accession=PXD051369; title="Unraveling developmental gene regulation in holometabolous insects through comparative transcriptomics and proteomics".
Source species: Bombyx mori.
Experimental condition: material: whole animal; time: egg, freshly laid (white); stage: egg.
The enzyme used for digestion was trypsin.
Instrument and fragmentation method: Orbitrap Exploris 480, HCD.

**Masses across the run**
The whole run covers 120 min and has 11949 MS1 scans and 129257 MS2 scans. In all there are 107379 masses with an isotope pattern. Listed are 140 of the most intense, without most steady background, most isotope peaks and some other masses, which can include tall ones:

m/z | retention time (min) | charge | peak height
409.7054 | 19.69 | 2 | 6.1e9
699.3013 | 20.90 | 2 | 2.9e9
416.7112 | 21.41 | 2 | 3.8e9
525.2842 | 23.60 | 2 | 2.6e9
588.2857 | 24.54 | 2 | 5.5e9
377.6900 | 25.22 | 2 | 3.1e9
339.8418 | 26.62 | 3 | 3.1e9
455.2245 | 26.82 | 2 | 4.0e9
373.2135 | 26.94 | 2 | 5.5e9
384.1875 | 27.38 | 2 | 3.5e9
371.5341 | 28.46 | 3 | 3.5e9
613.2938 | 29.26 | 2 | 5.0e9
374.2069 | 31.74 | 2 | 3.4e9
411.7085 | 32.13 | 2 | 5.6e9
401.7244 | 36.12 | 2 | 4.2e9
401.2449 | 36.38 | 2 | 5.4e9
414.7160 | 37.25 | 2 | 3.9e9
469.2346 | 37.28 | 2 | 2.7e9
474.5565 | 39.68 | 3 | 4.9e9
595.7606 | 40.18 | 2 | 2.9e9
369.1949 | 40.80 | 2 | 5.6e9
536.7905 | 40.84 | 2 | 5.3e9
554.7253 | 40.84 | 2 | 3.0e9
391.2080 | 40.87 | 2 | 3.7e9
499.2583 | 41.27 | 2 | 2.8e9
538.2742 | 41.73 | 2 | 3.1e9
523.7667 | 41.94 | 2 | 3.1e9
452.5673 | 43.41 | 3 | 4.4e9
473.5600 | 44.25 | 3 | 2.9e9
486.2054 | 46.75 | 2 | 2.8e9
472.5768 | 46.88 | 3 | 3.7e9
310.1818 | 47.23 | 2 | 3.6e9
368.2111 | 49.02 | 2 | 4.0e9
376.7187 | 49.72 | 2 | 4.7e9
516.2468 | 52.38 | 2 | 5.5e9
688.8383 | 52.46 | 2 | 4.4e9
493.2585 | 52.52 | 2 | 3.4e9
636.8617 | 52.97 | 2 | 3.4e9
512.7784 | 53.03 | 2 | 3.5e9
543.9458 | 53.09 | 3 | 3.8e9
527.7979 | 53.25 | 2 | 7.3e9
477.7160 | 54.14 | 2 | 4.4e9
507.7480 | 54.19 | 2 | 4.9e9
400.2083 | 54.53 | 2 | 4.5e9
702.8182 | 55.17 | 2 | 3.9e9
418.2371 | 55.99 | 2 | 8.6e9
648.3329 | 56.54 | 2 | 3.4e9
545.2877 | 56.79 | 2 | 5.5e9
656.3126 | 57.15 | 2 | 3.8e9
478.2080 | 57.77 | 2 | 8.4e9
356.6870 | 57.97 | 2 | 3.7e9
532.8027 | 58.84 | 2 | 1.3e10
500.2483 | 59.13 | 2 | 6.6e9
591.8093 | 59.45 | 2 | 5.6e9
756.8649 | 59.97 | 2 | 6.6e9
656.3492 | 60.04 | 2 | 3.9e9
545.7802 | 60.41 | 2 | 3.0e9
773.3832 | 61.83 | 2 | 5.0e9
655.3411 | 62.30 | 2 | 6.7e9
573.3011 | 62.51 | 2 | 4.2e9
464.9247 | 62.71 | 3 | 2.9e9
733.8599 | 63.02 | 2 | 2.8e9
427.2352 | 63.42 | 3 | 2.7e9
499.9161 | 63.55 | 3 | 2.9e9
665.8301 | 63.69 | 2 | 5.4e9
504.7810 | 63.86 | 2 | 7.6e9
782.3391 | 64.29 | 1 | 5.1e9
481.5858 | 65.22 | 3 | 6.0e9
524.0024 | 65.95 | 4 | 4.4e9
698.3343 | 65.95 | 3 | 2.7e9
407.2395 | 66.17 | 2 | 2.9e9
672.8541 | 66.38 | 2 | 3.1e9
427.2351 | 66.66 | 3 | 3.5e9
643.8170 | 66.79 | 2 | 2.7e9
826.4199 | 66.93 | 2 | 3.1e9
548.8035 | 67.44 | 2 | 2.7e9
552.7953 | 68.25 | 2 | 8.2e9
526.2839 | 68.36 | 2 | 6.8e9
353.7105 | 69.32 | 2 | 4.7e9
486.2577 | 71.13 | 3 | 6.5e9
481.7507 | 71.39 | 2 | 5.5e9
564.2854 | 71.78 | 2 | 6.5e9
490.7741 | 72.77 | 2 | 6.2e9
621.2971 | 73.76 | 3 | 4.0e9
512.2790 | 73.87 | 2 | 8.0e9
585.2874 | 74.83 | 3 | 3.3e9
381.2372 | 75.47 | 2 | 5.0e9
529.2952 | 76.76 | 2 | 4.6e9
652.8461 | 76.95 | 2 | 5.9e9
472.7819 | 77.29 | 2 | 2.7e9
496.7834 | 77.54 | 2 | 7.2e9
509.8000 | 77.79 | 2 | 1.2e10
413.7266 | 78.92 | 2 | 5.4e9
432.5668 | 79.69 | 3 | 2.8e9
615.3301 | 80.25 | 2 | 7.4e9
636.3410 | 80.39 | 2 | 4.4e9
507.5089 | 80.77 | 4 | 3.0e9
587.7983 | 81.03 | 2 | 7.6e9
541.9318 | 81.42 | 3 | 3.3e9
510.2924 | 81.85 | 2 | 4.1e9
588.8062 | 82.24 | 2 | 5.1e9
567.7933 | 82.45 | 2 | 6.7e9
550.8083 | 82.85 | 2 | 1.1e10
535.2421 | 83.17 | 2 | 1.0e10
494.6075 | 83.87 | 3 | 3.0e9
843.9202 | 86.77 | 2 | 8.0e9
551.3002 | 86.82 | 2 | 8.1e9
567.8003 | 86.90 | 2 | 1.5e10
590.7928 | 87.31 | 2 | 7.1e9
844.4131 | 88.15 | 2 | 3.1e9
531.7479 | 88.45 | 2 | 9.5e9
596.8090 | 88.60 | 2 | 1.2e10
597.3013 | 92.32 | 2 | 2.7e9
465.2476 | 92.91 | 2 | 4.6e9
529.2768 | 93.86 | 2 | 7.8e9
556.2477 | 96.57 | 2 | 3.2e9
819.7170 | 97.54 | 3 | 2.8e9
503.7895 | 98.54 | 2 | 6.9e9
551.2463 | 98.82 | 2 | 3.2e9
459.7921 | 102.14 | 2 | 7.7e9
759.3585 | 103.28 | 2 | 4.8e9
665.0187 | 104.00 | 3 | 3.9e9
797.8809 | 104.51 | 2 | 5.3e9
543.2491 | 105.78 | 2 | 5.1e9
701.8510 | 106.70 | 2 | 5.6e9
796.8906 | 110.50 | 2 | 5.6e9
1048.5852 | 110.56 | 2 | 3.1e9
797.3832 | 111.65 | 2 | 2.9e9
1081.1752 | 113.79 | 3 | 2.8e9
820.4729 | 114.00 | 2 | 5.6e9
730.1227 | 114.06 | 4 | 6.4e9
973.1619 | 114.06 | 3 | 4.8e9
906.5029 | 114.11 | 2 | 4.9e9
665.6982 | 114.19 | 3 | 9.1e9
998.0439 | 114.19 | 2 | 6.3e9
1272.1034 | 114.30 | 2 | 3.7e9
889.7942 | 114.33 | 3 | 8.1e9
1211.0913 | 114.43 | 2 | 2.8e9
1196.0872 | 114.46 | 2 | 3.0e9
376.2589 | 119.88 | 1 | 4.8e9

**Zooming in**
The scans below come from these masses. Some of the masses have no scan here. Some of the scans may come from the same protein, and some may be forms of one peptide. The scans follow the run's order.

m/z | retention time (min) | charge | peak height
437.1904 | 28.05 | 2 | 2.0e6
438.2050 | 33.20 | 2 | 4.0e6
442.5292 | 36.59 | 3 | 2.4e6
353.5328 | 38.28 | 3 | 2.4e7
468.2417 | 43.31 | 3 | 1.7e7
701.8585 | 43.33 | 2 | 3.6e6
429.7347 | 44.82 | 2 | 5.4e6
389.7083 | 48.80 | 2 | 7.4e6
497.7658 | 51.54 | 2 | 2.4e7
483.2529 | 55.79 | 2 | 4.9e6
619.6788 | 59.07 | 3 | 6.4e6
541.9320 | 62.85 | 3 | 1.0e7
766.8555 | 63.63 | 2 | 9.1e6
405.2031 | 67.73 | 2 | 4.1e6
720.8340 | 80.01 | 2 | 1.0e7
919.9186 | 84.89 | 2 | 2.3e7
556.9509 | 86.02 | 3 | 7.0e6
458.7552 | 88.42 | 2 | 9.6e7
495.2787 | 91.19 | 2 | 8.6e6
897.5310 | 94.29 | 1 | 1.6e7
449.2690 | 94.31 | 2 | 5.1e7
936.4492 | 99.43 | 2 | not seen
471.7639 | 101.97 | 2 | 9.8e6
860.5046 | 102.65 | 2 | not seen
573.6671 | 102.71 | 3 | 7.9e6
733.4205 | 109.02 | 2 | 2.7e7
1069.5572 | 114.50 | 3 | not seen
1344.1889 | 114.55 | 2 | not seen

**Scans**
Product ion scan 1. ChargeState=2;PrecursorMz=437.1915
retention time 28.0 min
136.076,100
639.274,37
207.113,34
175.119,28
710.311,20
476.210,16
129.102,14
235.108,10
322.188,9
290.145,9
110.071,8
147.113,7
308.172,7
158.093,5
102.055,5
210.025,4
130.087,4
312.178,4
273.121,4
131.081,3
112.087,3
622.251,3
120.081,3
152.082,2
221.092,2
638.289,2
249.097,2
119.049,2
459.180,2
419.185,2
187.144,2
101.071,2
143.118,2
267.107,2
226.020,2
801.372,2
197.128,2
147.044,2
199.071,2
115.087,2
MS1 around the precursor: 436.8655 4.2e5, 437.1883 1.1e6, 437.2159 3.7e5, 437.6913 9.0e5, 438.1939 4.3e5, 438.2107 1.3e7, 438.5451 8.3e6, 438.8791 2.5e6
Labelled peaks:
m/z 175.119: y1
m/z 290.145: y2
m/z 419.185: y3
m/z 476.210: y4
m/z 639.274: y5
m/z 710.311: y6
m/z 235.108: b2
m/z 158.093: y1-NH3
m/z 273.121: y2-NH3
m/z 459.180: y4-NH3
m/z 622.251: y5-NH3
m/z 207.113: a2
m/z 221.092: internal-YG
m/z 102.055: E immonium
m/z 112.087: R-NH3 immonium
m/z 136.076: Y immonium
Shortlist:
- YAYGEDR, 0.98
Source protein: Bmp-2 (Q1G0N2)

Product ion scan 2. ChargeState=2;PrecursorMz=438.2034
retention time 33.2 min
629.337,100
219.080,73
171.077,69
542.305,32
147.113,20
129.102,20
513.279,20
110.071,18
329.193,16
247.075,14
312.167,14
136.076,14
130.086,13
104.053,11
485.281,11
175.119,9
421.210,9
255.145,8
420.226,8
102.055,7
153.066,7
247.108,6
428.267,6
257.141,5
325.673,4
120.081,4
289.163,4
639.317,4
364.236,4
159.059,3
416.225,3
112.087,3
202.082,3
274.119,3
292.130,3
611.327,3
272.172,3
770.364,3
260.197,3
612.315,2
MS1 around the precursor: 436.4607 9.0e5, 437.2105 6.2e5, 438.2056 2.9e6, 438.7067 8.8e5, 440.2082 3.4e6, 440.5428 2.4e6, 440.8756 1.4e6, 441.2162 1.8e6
Labelled peaks:
m/z 175.119: y1
m/z 272.172: y2
m/z 329.193: y3
m/z 485.281: y5
m/z 542.305: y6
m/z 629.337: y7
m/z 247.075: b2
m/z 255.145: y2-NH3
m/z 312.167: y3-NH3
m/z 611.327: y7-H2O
m/z 612.315: y7-NH3
m/z 219.080: a2
m/z 202.082: internal-SGG
m/z 104.053: M immonium
m/z 112.087: R-NH3 immonium
Shortlist:
- DMSGGVGPR, 0.90
Source protein: Bmp-2 (Q1G0N2)

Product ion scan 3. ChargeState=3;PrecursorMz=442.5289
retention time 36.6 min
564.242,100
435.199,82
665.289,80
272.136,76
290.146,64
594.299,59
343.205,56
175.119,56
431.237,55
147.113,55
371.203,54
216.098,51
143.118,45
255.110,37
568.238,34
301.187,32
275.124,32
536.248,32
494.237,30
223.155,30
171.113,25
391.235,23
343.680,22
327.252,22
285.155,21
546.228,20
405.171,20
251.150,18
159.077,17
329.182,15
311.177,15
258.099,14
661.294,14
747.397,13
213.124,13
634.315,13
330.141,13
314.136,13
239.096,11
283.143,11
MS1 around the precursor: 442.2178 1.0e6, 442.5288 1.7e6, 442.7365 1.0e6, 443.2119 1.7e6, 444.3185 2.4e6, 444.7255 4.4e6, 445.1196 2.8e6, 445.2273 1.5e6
Labelled peaks:
m/z 175.119: y1
m/z 290.146: y2
m/z 405.171: y3
m/z 568.238: y4
m/z 665.289: y5
m/z 435.199: b3
m/z 564.242: b4
m/z 661.294: b5
m/z 272.136: y2-H2O
m/z 546.228: b4-H2O
m/z 536.248: a4
Shortlist:
- RYDEPPYDDR, 0.99
Source protein: Bmp-2 (Q1G0N2)

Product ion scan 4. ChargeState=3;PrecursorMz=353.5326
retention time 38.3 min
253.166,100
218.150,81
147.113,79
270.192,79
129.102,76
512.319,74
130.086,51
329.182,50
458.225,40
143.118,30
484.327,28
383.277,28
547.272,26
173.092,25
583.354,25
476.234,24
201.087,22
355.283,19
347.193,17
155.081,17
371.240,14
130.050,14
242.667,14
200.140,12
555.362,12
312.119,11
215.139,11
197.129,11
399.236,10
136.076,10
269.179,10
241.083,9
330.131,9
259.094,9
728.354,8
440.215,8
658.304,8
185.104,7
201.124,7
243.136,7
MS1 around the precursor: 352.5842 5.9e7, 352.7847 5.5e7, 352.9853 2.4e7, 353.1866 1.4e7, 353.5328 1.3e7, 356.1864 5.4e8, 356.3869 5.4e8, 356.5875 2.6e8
Labelled peaks:
m/z 147.113: y1
m/z 218.150: y2
m/z 347.193: y3
m/z 476.234: y4
m/z 547.272: y5
m/z 270.192: b2
m/z 383.277: b3
m/z 512.319: b4
m/z 583.354: b5
m/z 129.102: y1-H2O
m/z 130.086: y1-NH3
m/z 200.140: y2-H2O
m/z 201.124: y2-NH3
m/z 329.182: y3-H2O
m/z 458.225: y4-H2O
m/z 658.304: y6-H2O
m/z 253.166: b2-NH3
m/z 355.283: a3
m/z 484.327: a4
m/z 555.362: a5
m/z 173.092: internal-EA-CO
m/z 201.087: internal-EA
m/z 215.139: internal-LE-CO
m/z 241.083: internal-EE-H2O
m/z 243.136: internal-LE
m/z 259.094: internal-EE
m/z 312.119: internal-EAE-H2O
m/z 330.131: internal-EAE
m/z 399.236: internal-RLE
Shortlist:
- LRLEAEEAK, 0.99
Source protein: Phosphate carrier protein, mitochondrial (733022, Q1HPL2)

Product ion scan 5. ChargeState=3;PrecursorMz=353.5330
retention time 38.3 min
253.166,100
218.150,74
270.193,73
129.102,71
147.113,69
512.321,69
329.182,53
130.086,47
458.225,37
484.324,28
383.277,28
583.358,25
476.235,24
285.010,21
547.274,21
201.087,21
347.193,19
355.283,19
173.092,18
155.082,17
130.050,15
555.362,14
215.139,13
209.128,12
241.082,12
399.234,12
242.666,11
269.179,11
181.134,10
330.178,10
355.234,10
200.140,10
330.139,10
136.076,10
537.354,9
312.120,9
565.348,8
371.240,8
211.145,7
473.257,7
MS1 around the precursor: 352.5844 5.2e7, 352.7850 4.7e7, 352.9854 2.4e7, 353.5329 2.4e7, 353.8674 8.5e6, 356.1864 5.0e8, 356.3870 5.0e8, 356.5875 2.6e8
Same precursor as scan 4 and at about the same time. Recurring here: that scan's b3, b4, b5, y1, y2, y3, y4 and y5.
Labelled peaks:
m/z 147.113: y1
m/z 218.150: y2
m/z 347.193: y3
m/z 476.235: y4
m/z 547.274: y5
m/z 473.257: y8++
m/z 270.193: b2
m/z 383.277: b3
m/z 512.321: b4
m/z 583.358: b5
m/z 129.102: y1-H2O
m/z 130.086: y1-NH3
m/z 200.140: y2-H2O
m/z 329.182: y3-H2O
m/z 458.225: y4-H2O
m/z 253.166: b2-NH3
m/z 565.348: b5-H2O
m/z 355.283: a3
m/z 484.324: a4
m/z 555.362: a5
m/z 173.092: internal-EA-CO
m/z 201.087: internal-EA
m/z 399.234: internal-RLE
Shortlist:
- LRLEAEEAK, 0.99
Source protein: Phosphate carrier protein, mitochondrial (733022, Q1HPL2)

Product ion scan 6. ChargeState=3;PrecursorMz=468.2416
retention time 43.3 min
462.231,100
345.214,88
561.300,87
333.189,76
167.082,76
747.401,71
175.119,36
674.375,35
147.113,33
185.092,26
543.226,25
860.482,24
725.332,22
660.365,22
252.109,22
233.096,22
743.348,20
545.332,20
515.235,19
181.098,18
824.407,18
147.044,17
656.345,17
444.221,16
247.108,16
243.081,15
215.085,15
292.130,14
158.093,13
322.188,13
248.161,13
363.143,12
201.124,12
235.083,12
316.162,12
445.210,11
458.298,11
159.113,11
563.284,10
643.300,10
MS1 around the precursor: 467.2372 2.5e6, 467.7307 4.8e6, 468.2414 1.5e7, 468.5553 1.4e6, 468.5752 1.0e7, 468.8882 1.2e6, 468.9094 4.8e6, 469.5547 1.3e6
Labelled peaks:
m/z 175.119: y1
m/z 333.189: y3
m/z 462.231: y4
m/z 561.300: y5
m/z 660.365: y6
m/z 747.401: y7
m/z 860.482: y8
m/z 292.130: b2
m/z 543.226: b4
m/z 743.348: b6
m/z 158.093: y1-NH3
m/z 316.162: y3-NH3
m/z 444.221: y4-H2O
m/z 725.332: b6-H2O
m/z 824.407: b7-H2O
m/z 515.235: a4
m/z 201.124: internal-IS
m/z 252.109: internal-NH
Shortlist:
- YQNHISVVEGTR, 0.99
Source protein: Bmp-2 (Q1G0N2)
Further peaks fit a co-eluting peptide: EMESLPTK, charge 2, m/z 467.73; its peaks: y1 147.113, y2 248.161, y3 345.214, y4 458.298, y5 545.332, y6 674.375

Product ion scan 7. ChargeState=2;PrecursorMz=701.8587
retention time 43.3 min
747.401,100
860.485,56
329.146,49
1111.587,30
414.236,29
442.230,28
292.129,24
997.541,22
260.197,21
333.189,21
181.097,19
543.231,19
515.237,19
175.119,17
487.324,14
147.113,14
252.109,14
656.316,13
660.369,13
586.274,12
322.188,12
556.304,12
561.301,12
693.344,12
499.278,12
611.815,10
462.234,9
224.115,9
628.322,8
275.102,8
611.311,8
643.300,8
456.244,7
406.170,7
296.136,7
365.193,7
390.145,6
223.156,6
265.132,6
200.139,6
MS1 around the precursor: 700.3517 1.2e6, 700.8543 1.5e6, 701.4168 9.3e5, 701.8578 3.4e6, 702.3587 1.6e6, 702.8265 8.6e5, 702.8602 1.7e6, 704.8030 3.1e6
Same neutral mass as scan 6, at another charge and at about the same time. The peaks in common include scan 6's b4, y1, y3, y4, y5, y6, y7 and y8.
Labelled peaks:
m/z 175.119: y1
m/z 333.189: y3
m/z 462.234: y4
m/z 561.301: y5
m/z 660.369: y6
m/z 747.401: y7
m/z 860.485: y8
m/z 997.541: y9
m/z 499.278: y9++
m/z 1111.587: y10
m/z 292.129: b2
m/z 406.170: b3
m/z 543.231: b4
m/z 656.316: b5
m/z 611.815: y11-NH3++
m/z 275.102: b2-NH3
m/z 515.237: a4
m/z 628.322: a5
m/z 693.344: precursor-NH3++
m/z 224.115: internal-NH-CO
m/z 252.109: internal-NH
m/z 365.193: internal-NHI
Shortlist:
- YQNHISVVEGTR, 0.99
Source protein: Bmp-2 (Q1G0N2)

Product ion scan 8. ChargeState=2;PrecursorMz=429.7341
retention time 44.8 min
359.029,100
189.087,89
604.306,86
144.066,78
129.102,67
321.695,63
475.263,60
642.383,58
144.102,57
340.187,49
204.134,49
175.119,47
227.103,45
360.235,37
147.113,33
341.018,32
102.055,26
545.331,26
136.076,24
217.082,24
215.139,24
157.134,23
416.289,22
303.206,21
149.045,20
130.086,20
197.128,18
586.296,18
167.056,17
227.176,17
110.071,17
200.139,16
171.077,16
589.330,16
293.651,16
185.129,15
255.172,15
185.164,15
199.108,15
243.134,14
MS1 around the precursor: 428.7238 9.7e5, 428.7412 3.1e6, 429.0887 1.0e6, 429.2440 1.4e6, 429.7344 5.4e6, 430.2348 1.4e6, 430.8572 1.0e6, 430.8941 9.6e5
Labelled peaks:
m/z 147.113: y1
m/z 204.134: y2
m/z 303.206: y3
m/z 416.289: y4
m/z 545.331: y5
m/z 642.383: y6
m/z 321.695: y6++
m/z 217.082: b2
m/z 129.102: y1-H2O
m/z 130.086: y1-NH3
m/z 189.087: a2
m/z 340.187: internal-PEL
m/z 102.055: E immonium
Shortlist:
- DTPELVGK, 0.95
Source protein: Thioredoxin domain-containing protein (A0A8R1WKD6)

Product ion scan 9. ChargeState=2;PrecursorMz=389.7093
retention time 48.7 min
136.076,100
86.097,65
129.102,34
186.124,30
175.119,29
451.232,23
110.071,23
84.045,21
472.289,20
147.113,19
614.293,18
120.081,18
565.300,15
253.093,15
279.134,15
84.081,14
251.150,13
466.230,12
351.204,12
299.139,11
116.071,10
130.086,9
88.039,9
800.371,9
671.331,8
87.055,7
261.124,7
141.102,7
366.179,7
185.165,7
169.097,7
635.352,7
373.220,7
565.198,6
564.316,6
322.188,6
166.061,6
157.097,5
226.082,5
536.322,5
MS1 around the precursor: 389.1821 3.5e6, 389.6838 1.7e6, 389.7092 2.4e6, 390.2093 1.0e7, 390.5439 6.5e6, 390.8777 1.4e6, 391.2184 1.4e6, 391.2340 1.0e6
Labelled peaks:
m/z 147.113: y1
m/z 351.204: y3
m/z 466.230: y4
m/z 565.300: y5
m/z 129.102: y1-H2O
m/z 130.086: y1-NH3
m/z 614.293: b6-H2O
m/z 87.055: a1
m/z 186.124: a2
m/z 84.081: K-NH3 immonium
m/z 120.081: F immonium
Shortlist:
- NVVN(+0.98)GFK, 0.99
Source protein: Phosphate carrier protein, mitochondrial (733022, Q1HPL2)

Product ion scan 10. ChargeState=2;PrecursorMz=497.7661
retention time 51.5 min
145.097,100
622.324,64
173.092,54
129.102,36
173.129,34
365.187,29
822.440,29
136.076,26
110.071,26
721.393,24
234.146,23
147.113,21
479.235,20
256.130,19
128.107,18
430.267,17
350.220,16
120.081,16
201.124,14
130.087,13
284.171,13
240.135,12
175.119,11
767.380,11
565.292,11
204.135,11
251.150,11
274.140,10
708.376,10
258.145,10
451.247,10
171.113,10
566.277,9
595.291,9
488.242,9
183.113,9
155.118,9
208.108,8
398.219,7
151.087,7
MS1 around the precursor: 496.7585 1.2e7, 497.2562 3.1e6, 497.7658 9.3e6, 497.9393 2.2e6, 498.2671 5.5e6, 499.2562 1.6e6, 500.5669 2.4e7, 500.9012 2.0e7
Labelled peaks:
m/z 147.113: y1
m/z 234.146: y2
m/z 365.187: y3
m/z 622.324: y6
m/z 721.393: y7
m/z 822.440: y8
m/z 173.092: b2
m/z 274.140: b3
m/z 129.102: y1-H2O
m/z 130.087: y1-NH3
m/z 256.130: b3-H2O
m/z 145.097: a2
m/z 173.129: internal-TV-CO
m/z 183.113: internal-TV-H2O
m/z 201.124: internal-TV
m/z 240.135: internal-TVG-H2O
m/z 258.145: internal-TVG
Shortlist:
- TATVGSIMSK, 0.99
Source protein: Phosphate carrier protein, mitochondrial (733022, Q1HPL2)

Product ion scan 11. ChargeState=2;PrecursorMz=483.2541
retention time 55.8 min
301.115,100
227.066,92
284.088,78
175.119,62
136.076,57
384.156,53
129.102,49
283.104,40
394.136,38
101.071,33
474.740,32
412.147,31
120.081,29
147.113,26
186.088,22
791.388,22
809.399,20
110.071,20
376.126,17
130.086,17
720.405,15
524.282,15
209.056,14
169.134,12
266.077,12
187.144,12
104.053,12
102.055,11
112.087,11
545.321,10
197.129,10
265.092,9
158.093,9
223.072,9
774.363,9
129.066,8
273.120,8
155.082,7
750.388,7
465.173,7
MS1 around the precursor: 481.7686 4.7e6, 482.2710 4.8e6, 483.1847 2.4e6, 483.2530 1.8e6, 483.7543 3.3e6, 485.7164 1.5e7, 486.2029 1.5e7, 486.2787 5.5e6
Labelled peaks:
m/z 175.119: y1
m/z 809.399: y7
m/z 545.321: b5
m/z 791.388: b7
m/z 158.093: y1-NH3
m/z 273.120: y2-NH3
m/z 774.363: b7-NH3
m/z 474.740: precursor-NH3++
m/z 104.053: M immonium
m/z 112.087: R-NH3 immonium
m/z 120.081: F immonium
Shortlist:
- RGFALMDR, 0.90
Source protein: Bmp-2 (Q1G0N2)

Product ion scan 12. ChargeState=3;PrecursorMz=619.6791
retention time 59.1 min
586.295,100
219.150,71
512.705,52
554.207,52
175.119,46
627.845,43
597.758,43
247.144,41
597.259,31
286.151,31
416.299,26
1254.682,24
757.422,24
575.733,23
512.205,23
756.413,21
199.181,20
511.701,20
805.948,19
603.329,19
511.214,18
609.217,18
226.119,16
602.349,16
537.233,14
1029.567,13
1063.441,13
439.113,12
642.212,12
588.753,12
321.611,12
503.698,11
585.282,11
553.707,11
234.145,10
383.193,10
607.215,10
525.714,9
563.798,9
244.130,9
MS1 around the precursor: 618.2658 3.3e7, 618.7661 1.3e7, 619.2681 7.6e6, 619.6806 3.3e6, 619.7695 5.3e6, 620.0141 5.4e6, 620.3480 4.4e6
Labelled peaks:
m/z 416.299: y3
m/z 757.422: y6
m/z 1029.567: y9
m/z 1254.682: y11
m/z 627.845: y11++
m/z 756.413: y14++
m/z 805.948: y15++
m/z 247.144: b2
m/z 219.150: a2
m/z 226.119: internal-VGS-H2O
m/z 244.130: internal-VGS
Shortlist:
- VFVGSLPQGSKPEDLRK, 0.90
Source protein: Bmp-2 (Q1G0N2)

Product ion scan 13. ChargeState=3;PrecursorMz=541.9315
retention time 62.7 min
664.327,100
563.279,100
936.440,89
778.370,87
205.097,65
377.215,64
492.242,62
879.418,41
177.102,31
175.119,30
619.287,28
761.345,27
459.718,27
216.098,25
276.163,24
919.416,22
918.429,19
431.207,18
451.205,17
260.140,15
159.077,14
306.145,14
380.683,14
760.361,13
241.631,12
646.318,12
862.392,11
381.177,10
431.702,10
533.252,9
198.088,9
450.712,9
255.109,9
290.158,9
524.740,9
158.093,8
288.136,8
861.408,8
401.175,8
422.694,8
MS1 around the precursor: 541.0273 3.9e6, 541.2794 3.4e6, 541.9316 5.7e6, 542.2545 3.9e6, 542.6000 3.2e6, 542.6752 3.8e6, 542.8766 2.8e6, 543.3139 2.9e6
Labelled peaks:
m/z 175.119: y1
m/z 619.287: y5
m/z 241.631: b4++
m/z 290.158: b5++
m/z 158.093: y1-NH3
Shortlist:
- MPRPPPPTMPESMR, 0.90
Source protein: Phosphate carrier protein, mitochondrial (733022, Q1HPL2)

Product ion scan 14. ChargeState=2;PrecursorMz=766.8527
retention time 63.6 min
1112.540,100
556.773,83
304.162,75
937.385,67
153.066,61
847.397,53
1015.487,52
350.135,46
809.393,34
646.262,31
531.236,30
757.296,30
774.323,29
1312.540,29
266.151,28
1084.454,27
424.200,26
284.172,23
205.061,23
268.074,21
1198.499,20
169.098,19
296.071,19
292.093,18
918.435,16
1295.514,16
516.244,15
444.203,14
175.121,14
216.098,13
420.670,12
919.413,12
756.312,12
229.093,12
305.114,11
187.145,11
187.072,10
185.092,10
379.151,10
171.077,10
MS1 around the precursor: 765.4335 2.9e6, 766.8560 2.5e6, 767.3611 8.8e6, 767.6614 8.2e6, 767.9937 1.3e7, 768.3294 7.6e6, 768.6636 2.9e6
Labelled peaks:
m/z 175.121: y1
m/z 304.162: y2
m/z 516.244: y4
m/z 847.397: y7
m/z 424.200: y7++
m/z 918.435: y8
m/z 1015.487: y9
m/z 1112.540: y10
m/z 556.773: y10++
m/z 187.072: b2
m/z 350.135: b3
m/z 169.098: internal-AP
m/z 266.151: internal-APP
Shortlist:
- DAYAPPAPAYPDER, 0.99
Source protein: Bmp-2 (Q1G0N2)

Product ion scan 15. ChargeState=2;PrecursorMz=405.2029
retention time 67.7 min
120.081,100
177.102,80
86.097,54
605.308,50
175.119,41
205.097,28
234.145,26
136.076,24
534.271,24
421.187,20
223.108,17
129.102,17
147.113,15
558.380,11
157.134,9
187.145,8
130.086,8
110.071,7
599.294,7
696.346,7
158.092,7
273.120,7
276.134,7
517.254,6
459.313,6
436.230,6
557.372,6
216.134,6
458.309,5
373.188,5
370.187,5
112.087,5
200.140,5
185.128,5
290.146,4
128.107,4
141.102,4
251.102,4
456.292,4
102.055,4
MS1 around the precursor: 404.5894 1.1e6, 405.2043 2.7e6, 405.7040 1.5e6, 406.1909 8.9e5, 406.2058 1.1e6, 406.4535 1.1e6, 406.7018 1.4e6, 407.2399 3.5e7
Labelled peaks:
m/z 175.119: y1
m/z 290.146: y2
m/z 421.187: y3
m/z 534.271: y4
m/z 605.308: y5
m/z 205.097: b2
m/z 276.134: b3
m/z 158.092: y1-NH3
m/z 273.120: y2-NH3
m/z 177.102: a2
m/z 157.134: internal-AL-CO
m/z 185.128: internal-AL
m/z 86.097: L/I immonium
m/z 112.087: R-NH3 immonium
m/z 120.081: F immonium
Shortlist:
- GFALMDR, 0.98
Source protein: Bmp-2 (Q1G0N2)

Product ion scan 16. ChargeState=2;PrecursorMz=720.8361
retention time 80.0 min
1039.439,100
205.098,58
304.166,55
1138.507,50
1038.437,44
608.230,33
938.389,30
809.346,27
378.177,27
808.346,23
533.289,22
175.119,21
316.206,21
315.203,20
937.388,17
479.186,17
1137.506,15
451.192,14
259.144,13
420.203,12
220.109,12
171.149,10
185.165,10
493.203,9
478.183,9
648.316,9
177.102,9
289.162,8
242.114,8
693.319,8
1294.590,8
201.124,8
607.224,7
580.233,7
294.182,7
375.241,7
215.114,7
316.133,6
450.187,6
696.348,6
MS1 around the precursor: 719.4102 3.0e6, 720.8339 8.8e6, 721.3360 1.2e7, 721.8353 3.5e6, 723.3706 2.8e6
Labelled peaks:
m/z 175.119: y1
m/z 289.162: y2
m/z 420.203: y3
m/z 533.289: y4
m/z 648.316: y5
m/z 808.346: y6
m/z 937.388: y7
m/z 1038.437: y8
m/z 1137.506: y9
m/z 205.098: b2
m/z 304.166: b3
m/z 177.102: a2
Shortlist:
- FGVVTEC(+57.02)DIMNR, 0.99
Source protein: Bmp-2 (Q1G0N2)

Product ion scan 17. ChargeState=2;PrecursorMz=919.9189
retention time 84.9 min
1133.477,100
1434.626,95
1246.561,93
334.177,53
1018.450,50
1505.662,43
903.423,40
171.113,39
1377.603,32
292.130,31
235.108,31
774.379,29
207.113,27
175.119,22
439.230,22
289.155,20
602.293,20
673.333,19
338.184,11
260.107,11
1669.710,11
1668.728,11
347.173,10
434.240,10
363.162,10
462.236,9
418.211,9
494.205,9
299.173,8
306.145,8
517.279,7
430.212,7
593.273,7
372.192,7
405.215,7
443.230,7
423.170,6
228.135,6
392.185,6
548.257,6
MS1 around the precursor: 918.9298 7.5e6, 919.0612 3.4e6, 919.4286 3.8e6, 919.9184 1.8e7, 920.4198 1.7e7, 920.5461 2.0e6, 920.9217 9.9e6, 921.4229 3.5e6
Labelled peaks:
m/z 175.119: y1
m/z 338.184: y2
m/z 439.230: y3
m/z 602.293: y4
m/z 673.333: y5
m/z 774.379: y6
m/z 903.423: y7
m/z 1018.450: y8
m/z 1133.477: y9
m/z 1246.561: y10
m/z 1377.603: y11
m/z 1434.626: y12
m/z 1505.662: y13
m/z 1668.728: y14
m/z 171.113: b2
m/z 334.177: b3
m/z 405.215: b4
m/z 462.236: b5
m/z 593.273: b6
m/z 434.240: a5
m/z 207.113: internal-AY-CO
m/z 235.108: internal-AY
m/z 260.107: internal-AGM
m/z 292.130: internal-YAG
m/z 306.145: internal-AYA
m/z 423.170: internal-YAGM
Shortlist:
- VAYAGMLDDETAYTYR, 0.99
Source protein: Phosphate carrier protein, mitochondrial (733022, Q1HPL2)

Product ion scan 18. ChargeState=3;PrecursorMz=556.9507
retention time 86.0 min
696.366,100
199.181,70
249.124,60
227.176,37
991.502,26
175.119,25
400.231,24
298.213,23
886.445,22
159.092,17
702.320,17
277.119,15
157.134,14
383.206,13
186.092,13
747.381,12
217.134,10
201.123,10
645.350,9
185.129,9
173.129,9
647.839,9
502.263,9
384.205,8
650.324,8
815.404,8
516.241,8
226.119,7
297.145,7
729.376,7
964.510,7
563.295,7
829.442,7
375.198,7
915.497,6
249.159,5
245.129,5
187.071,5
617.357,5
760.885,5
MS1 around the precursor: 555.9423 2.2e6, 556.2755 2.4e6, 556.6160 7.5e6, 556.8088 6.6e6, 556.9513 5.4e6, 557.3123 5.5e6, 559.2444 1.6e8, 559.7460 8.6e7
Labelled peaks:
m/z 175.119: y1
m/z 400.231: y3
m/z 563.295: y4
m/z 650.324: y5
m/z 747.381: y6
m/z 991.502: y8
m/z 647.839: y10++
m/z 696.366: y11++
m/z 760.885: y12++
m/z 277.119: b2
m/z 383.206: y3-NH3
m/z 729.376: y6-H2O
m/z 249.124: a2
m/z 217.134: internal-PF-CO
m/z 226.119: internal-PQ
m/z 245.129: internal-PF
m/z 645.350: internal-PFRPF
Shortlist:
- FEPFRPFPSYPQR picked at isotope +1, 0.99
Source protein: Uncharacterized protein (A0A8R2AS13)

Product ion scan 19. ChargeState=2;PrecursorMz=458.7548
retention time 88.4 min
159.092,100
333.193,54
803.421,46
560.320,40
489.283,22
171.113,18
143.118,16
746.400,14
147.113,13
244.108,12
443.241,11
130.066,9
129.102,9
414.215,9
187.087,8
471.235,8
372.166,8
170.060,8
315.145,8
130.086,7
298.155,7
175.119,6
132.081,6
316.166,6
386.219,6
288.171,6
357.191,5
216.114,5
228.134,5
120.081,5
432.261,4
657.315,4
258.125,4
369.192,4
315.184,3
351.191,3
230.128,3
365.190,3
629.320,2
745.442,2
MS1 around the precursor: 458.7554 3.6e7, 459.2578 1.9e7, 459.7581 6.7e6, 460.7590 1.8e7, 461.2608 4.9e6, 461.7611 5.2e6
Labelled peaks:
m/z 147.113: y1
m/z 333.193: y2
m/z 432.261: y3
m/z 489.283: y4
m/z 560.320: y5
m/z 746.400: y6
m/z 803.421: y7
m/z 171.113: b2
m/z 357.191: b3
m/z 129.102: y1-H2O
m/z 130.086: y1-NH3
m/z 315.184: y2-H2O
m/z 316.166: y2-NH3
m/z 365.190: y6-NH3++
m/z 143.118: a2
m/z 216.114: internal-GW-CO
m/z 228.134: internal-AGV
m/z 230.128: internal-WA-CO
m/z 244.108: internal-GW
m/z 258.125: internal-WA
m/z 315.145: internal-GWA
m/z 372.166: internal-GWAG
m/z 414.215: internal-WAGV
m/z 159.092: W immonium
Shortlist:
- LGWAGVWK, 0.99
Source protein: Phosphate carrier protein, mitochondrial (733022, Q1HPL2)

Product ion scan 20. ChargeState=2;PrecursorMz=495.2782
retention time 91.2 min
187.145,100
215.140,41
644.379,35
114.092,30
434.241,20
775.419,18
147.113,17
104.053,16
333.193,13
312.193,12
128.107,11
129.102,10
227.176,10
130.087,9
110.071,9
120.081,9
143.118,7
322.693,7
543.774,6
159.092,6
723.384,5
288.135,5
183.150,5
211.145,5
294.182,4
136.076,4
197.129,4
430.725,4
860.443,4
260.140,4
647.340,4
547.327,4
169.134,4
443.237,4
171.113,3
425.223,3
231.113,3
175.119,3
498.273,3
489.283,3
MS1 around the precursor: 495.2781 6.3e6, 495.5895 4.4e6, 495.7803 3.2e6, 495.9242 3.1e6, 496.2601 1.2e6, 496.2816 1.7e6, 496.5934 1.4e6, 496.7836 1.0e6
Labelled peaks:
m/z 147.113: y1
m/z 333.193: y2
m/z 434.241: y3
m/z 547.327: y4
m/z 644.379: y5
m/z 322.693: y5++
m/z 775.419: y6
m/z 215.140: b2
m/z 443.237: b4
m/z 129.102: y1-H2O
m/z 130.087: y1-NH3
m/z 197.129: b2-H2O
m/z 425.223: b4-H2O
m/z 187.145: a2
m/z 183.150: internal-PI-CO
m/z 211.145: internal-PI
m/z 260.140: internal-TW-CO
m/z 288.135: internal-TW
m/z 294.182: internal-PIT-H2O
m/z 312.193: internal-PIT
m/z 498.273: internal-PITW
m/z 104.053: M immonium
m/z 159.092: W immonium
Shortlist:
- TLMPITWK, 0.99
Source protein: Thioredoxin domain-containing protein (A0A8R1WKD6)

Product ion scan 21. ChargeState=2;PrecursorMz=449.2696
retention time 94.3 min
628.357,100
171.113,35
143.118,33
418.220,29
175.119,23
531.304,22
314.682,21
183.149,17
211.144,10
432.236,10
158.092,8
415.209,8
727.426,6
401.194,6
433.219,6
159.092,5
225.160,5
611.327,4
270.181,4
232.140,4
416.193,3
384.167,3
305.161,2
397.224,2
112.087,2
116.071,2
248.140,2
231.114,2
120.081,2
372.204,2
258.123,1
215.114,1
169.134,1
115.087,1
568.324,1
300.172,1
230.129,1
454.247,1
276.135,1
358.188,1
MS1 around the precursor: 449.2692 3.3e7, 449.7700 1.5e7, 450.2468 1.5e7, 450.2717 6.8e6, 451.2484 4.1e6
Labelled peaks:
m/z 175.119: y1
m/z 232.140: y2
m/z 418.220: y3
m/z 531.304: y4
m/z 628.357: y5
m/z 314.682: y5++
m/z 727.426: y6
m/z 171.113: b2
m/z 270.181: b3
m/z 158.092: y1-NH3
m/z 215.114: y2-NH3
m/z 401.194: y3-NH3
m/z 611.327: y5-NH3
m/z 143.118: a2
m/z 183.149: internal-PL-CO
m/z 211.144: internal-PL
m/z 300.172: internal-LW
m/z 397.224: internal-PLW
m/z 454.247: internal-PLWG
m/z 112.087: R-NH3 immonium
m/z 159.092: W immonium
Shortlist:
- GLVPLWGR, 0.99
Source protein: Phosphate carrier protein, mitochondrial (733022, Q1HPL2)

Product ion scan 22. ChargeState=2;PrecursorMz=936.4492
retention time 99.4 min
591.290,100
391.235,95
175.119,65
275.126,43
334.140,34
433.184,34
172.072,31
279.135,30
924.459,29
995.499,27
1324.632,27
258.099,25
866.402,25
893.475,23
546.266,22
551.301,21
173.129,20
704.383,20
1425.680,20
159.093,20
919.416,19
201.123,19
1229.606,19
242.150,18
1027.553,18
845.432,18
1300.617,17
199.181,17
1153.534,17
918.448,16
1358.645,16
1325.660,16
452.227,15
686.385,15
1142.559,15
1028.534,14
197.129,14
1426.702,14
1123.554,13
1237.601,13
Labelled peaks:
m/z 175.119: y1
m/z 591.290: y5
m/z 924.459: y8
m/z 995.499: y9
m/z 1123.554: y10
m/z 1237.601: y11
m/z 1324.632: y12
m/z 1425.680: y13
m/z 334.140: b3
Shortlist:
- AFDLTSNQAGYIPGFDR, 0.99
Source protein: Uncharacterized protein (A0A8R2AS13)

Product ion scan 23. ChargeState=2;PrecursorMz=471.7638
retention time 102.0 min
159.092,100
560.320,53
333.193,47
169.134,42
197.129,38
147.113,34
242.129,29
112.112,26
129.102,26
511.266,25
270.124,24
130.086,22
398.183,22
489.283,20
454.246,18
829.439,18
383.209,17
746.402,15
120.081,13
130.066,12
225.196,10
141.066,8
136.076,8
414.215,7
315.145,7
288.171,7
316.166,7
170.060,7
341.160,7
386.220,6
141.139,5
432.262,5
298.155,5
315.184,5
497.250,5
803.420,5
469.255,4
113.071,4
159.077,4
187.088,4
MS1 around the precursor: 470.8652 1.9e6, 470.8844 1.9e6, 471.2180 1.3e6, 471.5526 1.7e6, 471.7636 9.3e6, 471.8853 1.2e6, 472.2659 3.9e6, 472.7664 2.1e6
Compared with scan 19, the neutral mass is about 26.02 Da heavier. Recurring here: that scan's y1, y2, y3, y4, y5, y6 and y7. Shifted by that mass: that scan's b2 to 197.129, b3 to 383.209.
Labelled peaks:
m/z 147.113: y1
m/z 333.193: y2
m/z 432.262: y3
m/z 489.283: y4
m/z 560.320: y5
m/z 746.402: y6
m/z 803.420: y7
m/z 197.129: b2
m/z 383.209: b3
m/z 454.246: b4
m/z 511.266: b5
m/z 129.102: y1-H2O
m/z 130.086: y1-NH3
m/z 315.184: y2-H2O
m/z 316.166: y2-NH3
m/z 112.112: a1
m/z 169.134: a2
m/z 315.145: internal-GWA
m/z 414.215: internal-WAGV
m/z 159.092: W immonium
Shortlist:
- (+26.02)-LGWAGVWK, 0.90
Source protein: Phosphate carrier protein, mitochondrial (733022, Q1HPL2)

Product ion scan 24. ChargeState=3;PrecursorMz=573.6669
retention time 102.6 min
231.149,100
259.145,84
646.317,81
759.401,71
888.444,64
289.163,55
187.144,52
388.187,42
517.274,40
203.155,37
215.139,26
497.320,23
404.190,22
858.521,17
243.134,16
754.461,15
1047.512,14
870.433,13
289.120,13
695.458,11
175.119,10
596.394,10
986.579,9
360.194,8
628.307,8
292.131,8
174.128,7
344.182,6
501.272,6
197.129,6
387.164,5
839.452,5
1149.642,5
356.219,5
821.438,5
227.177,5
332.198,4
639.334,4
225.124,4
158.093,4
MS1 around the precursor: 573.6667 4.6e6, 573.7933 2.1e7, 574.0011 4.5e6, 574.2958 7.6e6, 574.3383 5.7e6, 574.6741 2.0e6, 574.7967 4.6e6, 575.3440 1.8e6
Labelled peaks:
m/z 175.119: y1
m/z 497.320: y4
m/z 596.394: y5
m/z 695.458: y6
m/z 858.521: y7
m/z 986.579: y8
m/z 1149.642: y9
m/z 215.139: b2
m/z 344.182: b3
m/z 158.093: y1-NH3
m/z 197.129: b2-H2O
m/z 187.144: a2
Shortlist:
- TLELLYQYVVPKPR, 0.99
Source protein: Phosphate carrier protein, mitochondrial (733022, Q1HPL2)

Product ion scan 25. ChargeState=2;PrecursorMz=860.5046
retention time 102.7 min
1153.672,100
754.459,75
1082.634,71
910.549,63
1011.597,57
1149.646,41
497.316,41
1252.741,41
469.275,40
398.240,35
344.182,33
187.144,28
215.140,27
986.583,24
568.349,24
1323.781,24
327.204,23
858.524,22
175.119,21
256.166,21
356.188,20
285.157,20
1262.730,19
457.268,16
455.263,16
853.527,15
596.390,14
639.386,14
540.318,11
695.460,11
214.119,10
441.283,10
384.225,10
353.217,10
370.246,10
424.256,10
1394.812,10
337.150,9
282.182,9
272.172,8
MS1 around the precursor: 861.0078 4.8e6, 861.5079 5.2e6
Labelled peaks:
m/z 175.119: y1
m/z 272.172: y2
m/z 497.316: y4
m/z 596.390: y5
m/z 695.460: y6
m/z 858.524: y7
m/z 986.583: y8
m/z 1149.646: y9
m/z 1262.730: y10
m/z 215.140: b2
m/z 344.182: b3
m/z 457.268: b4
m/z 187.144: a2
Shortlist:
- TLELLYQYVVPKPR picked at isotope +1, 0.90
Source protein: Phosphate carrier protein, mitochondrial (733022, Q1HPL2)

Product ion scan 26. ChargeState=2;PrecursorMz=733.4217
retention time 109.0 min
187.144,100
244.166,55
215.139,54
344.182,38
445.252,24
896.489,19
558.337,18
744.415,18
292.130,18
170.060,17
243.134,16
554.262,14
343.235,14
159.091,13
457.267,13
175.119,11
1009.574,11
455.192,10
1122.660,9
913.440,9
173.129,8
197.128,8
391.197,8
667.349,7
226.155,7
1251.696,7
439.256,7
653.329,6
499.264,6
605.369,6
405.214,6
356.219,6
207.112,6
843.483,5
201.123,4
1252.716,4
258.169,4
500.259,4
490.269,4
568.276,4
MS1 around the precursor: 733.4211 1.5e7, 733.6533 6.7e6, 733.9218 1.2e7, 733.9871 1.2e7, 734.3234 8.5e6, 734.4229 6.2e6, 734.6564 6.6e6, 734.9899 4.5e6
Compared with scan 24, the neutral mass is about 253.15 Da lighter. Recurring here: scan 24's b2 and b3. Moved by the same mass: that scan's y4 to 244.166 (y2 here), y5 to 343.235 (y3 here), y7 to 605.369 (y5 here), y9 to 896.489 (y7 here).
Labelled peaks:
m/z 244.166: y2
m/z 343.235: y3
m/z 605.369: y5
m/z 896.489: y7
m/z 1009.574: y8
m/z 1122.660: y9
m/z 1251.696: y10
m/z 215.139: b2
m/z 344.182: b3
m/z 457.267: b4
m/z 226.155: y2-H2O
m/z 197.128: b2-H2O
m/z 439.256: b4-H2O
m/z 187.144: a2
m/z 243.134: internal-LE
m/z 292.130: internal-YQ
m/z 356.219: internal-LEL
m/z 391.197: internal-QYV
m/z 405.214: internal-LYQ
m/z 455.192: internal-YQY
m/z 490.269: internal-QYVV
m/z 554.262: internal-YQYV
m/z 568.276: internal-LYQY
Shortlist:
- TLELLYQYVVPK, 0.99
Source protein: Phosphate carrier protein, mitochondrial (733022, Q1HPL2)

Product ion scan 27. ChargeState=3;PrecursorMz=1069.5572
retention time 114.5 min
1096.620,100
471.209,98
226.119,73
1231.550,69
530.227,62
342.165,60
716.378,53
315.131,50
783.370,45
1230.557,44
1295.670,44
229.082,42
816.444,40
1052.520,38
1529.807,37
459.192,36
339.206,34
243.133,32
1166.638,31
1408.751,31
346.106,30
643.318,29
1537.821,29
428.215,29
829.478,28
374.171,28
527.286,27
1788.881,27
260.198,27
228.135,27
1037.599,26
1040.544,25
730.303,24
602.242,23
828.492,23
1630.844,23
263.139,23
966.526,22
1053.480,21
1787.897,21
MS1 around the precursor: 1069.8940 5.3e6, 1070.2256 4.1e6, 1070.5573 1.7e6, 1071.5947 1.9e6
Labelled peaks:
m/z 816.444: y8
m/z 1040.544: y10
m/z 1630.844: y15
m/z 315.131: b3
m/z 428.215: b4
m/z 527.286: b5
Shortlist:
- GEQLVVTFAAGYIAGVFC(+57.02)AIVSHPADTVVSK, 0.60
- other, 0.40
Source protein: Phosphate carrier protein, mitochondrial (733022, Q1HPL2), if the peptide is right

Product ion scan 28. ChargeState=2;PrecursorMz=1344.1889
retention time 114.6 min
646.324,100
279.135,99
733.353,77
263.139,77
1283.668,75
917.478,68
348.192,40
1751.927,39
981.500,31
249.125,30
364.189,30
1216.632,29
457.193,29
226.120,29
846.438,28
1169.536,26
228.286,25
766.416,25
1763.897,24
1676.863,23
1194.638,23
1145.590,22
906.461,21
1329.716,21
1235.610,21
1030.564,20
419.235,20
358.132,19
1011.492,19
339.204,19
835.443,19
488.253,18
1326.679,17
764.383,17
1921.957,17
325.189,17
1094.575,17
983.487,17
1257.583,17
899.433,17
Labelled peaks:
m/z 646.324: y6
m/z 733.353: y7
m/z 846.438: y8
m/z 917.478: y9
m/z 1030.564: y10
m/z 1145.590: y11
m/z 1216.632: y12
m/z 1329.716: y13
m/z 1676.863: y16
m/z 1763.897: y17
m/z 1921.957: y19
m/z 249.125: b2
m/z 348.192: b3
m/z 766.416: b7
m/z 835.443: b8-H2O
m/z 263.139: internal-VY
Shortlist:
- TFVYLAASASAEFIADIALSPMEAAK, 0.99
Source protein: Phosphate carrier protein, mitochondrial (733022, Q1HPL2)

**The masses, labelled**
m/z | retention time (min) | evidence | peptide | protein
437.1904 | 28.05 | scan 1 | YAYGEDR | Bmp-2 (Q1G0N2)
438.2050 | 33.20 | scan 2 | DMSGGVGPR | Bmp-2 (Q1G0N2)
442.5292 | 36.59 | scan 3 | RYDEPPYDDR | Bmp-2 (Q1G0N2)
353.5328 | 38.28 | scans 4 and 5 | LRLEAEEAK | Phosphate carrier protein, mitochondrial (Q1HPL2)
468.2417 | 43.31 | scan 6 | YQNHISVVEGTR | Bmp-2 (Q1G0N2)
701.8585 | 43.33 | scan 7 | YQNHISVVEGTR | Bmp-2 (Q1G0N2)
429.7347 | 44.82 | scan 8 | DTPELVGK | Thioredoxin domain-containing protein (A0A8R1WKD6)
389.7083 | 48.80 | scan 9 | NVVN(+0.98)GFK | Phosphate carrier protein, mitochondrial (Q1HPL2)
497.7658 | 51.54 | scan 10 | TATVGSIMSK | Phosphate carrier protein, mitochondrial (Q1HPL2)
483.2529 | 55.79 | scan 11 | RGFALMDR | Bmp-2 (Q1G0N2)
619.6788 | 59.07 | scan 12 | VFVGSLPQGSKPEDLRK | Bmp-2 (Q1G0N2)
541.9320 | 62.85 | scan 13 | MPRPPPPTMPESMR | Phosphate carrier protein, mitochondrial (Q1HPL2)
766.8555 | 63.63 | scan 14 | DAYAPPAPAYPDER | Bmp-2 (Q1G0N2)
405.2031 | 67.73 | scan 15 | GFALMDR | Bmp-2 (Q1G0N2)
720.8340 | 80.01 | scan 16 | FGVVTEC(+57.02)DIMNR | Bmp-2 (Q1G0N2)
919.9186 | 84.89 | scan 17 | VAYAGMLDDETAYTYR | Phosphate carrier protein, mitochondrial (Q1HPL2)
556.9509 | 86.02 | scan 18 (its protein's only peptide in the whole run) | FEPFRPFPSYPQR picked at isotope +1 | Uncharacterized protein (A0A8R2AS13) (rests on one peptide)
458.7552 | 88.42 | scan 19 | LGWAGVWK | Phosphate carrier protein, mitochondrial (Q1HPL2)
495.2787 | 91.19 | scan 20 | TLMPITWK | Thioredoxin domain-containing protein (A0A8R1WKD6)
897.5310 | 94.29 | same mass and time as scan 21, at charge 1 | GLVPLWGR | Phosphate carrier protein, mitochondrial (Q1HPL2)
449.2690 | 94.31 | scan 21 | GLVPLWGR | Phosphate carrier protein, mitochondrial (Q1HPL2)
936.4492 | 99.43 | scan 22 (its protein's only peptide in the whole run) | AFDLTSNQAGYIPGFDR | Uncharacterized protein (A0A8R2AS13) (rests on one peptide)
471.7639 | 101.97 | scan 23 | (+26.02)-LGWAGVWK | Phosphate carrier protein, mitochondrial (Q1HPL2)
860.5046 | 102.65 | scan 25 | TLELLYQYVVPKPR picked at isotope +1 | Phosphate carrier protein, mitochondrial (Q1HPL2)
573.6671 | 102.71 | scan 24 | TLELLYQYVVPKPR | Phosphate carrier protein, mitochondrial (Q1HPL2)
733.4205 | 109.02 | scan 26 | TLELLYQYVVPK | Phosphate carrier protein, mitochondrial (Q1HPL2)
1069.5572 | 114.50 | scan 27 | GEQLVVTFAAGYIAGVFC(+57.02)AIVSHPADTVVSK (uncertain) | Phosphate carrier protein, mitochondrial (Q1HPL2), if the peptide is right
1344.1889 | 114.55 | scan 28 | TFVYLAASASAEFIADIALSPMEAAK | Phosphate carrier protein, mitochondrial (Q1HPL2)

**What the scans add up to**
- Scans 1, 2, 3, 6, 7, 11, 12, 14, 15 and 16: 9 peptides of Bmp-2 (Q1G0N2). These scans cover residues 7-23, 28-39, 138-152, 156-191 and 261-269 of its 297 residues.
- Scans 4, 5, 9, 10, 13, 17, 19, 21, 23, 24, 25, 26 and 28: 10 peptides of Phosphate carrier protein, mitochondrial (733022, Q1HPL2). These scans cover residues 94-100, 138-179, 211-218, 233-246, 288-305 and 334-356 of its 358 residues. Scan 27 may belong here too.
- Scans 8 and 20: 2 peptides of Thioredoxin domain-containing protein (A0A8R1WKD6). These scans cover residues 34-41 and 153-160 of its 251 residues.
- Scans 18 and 22: 2 peptides of Uncharacterized protein (A0A8R2AS13). These scans cover residues 107-119 and 138-154 of its 267 residues.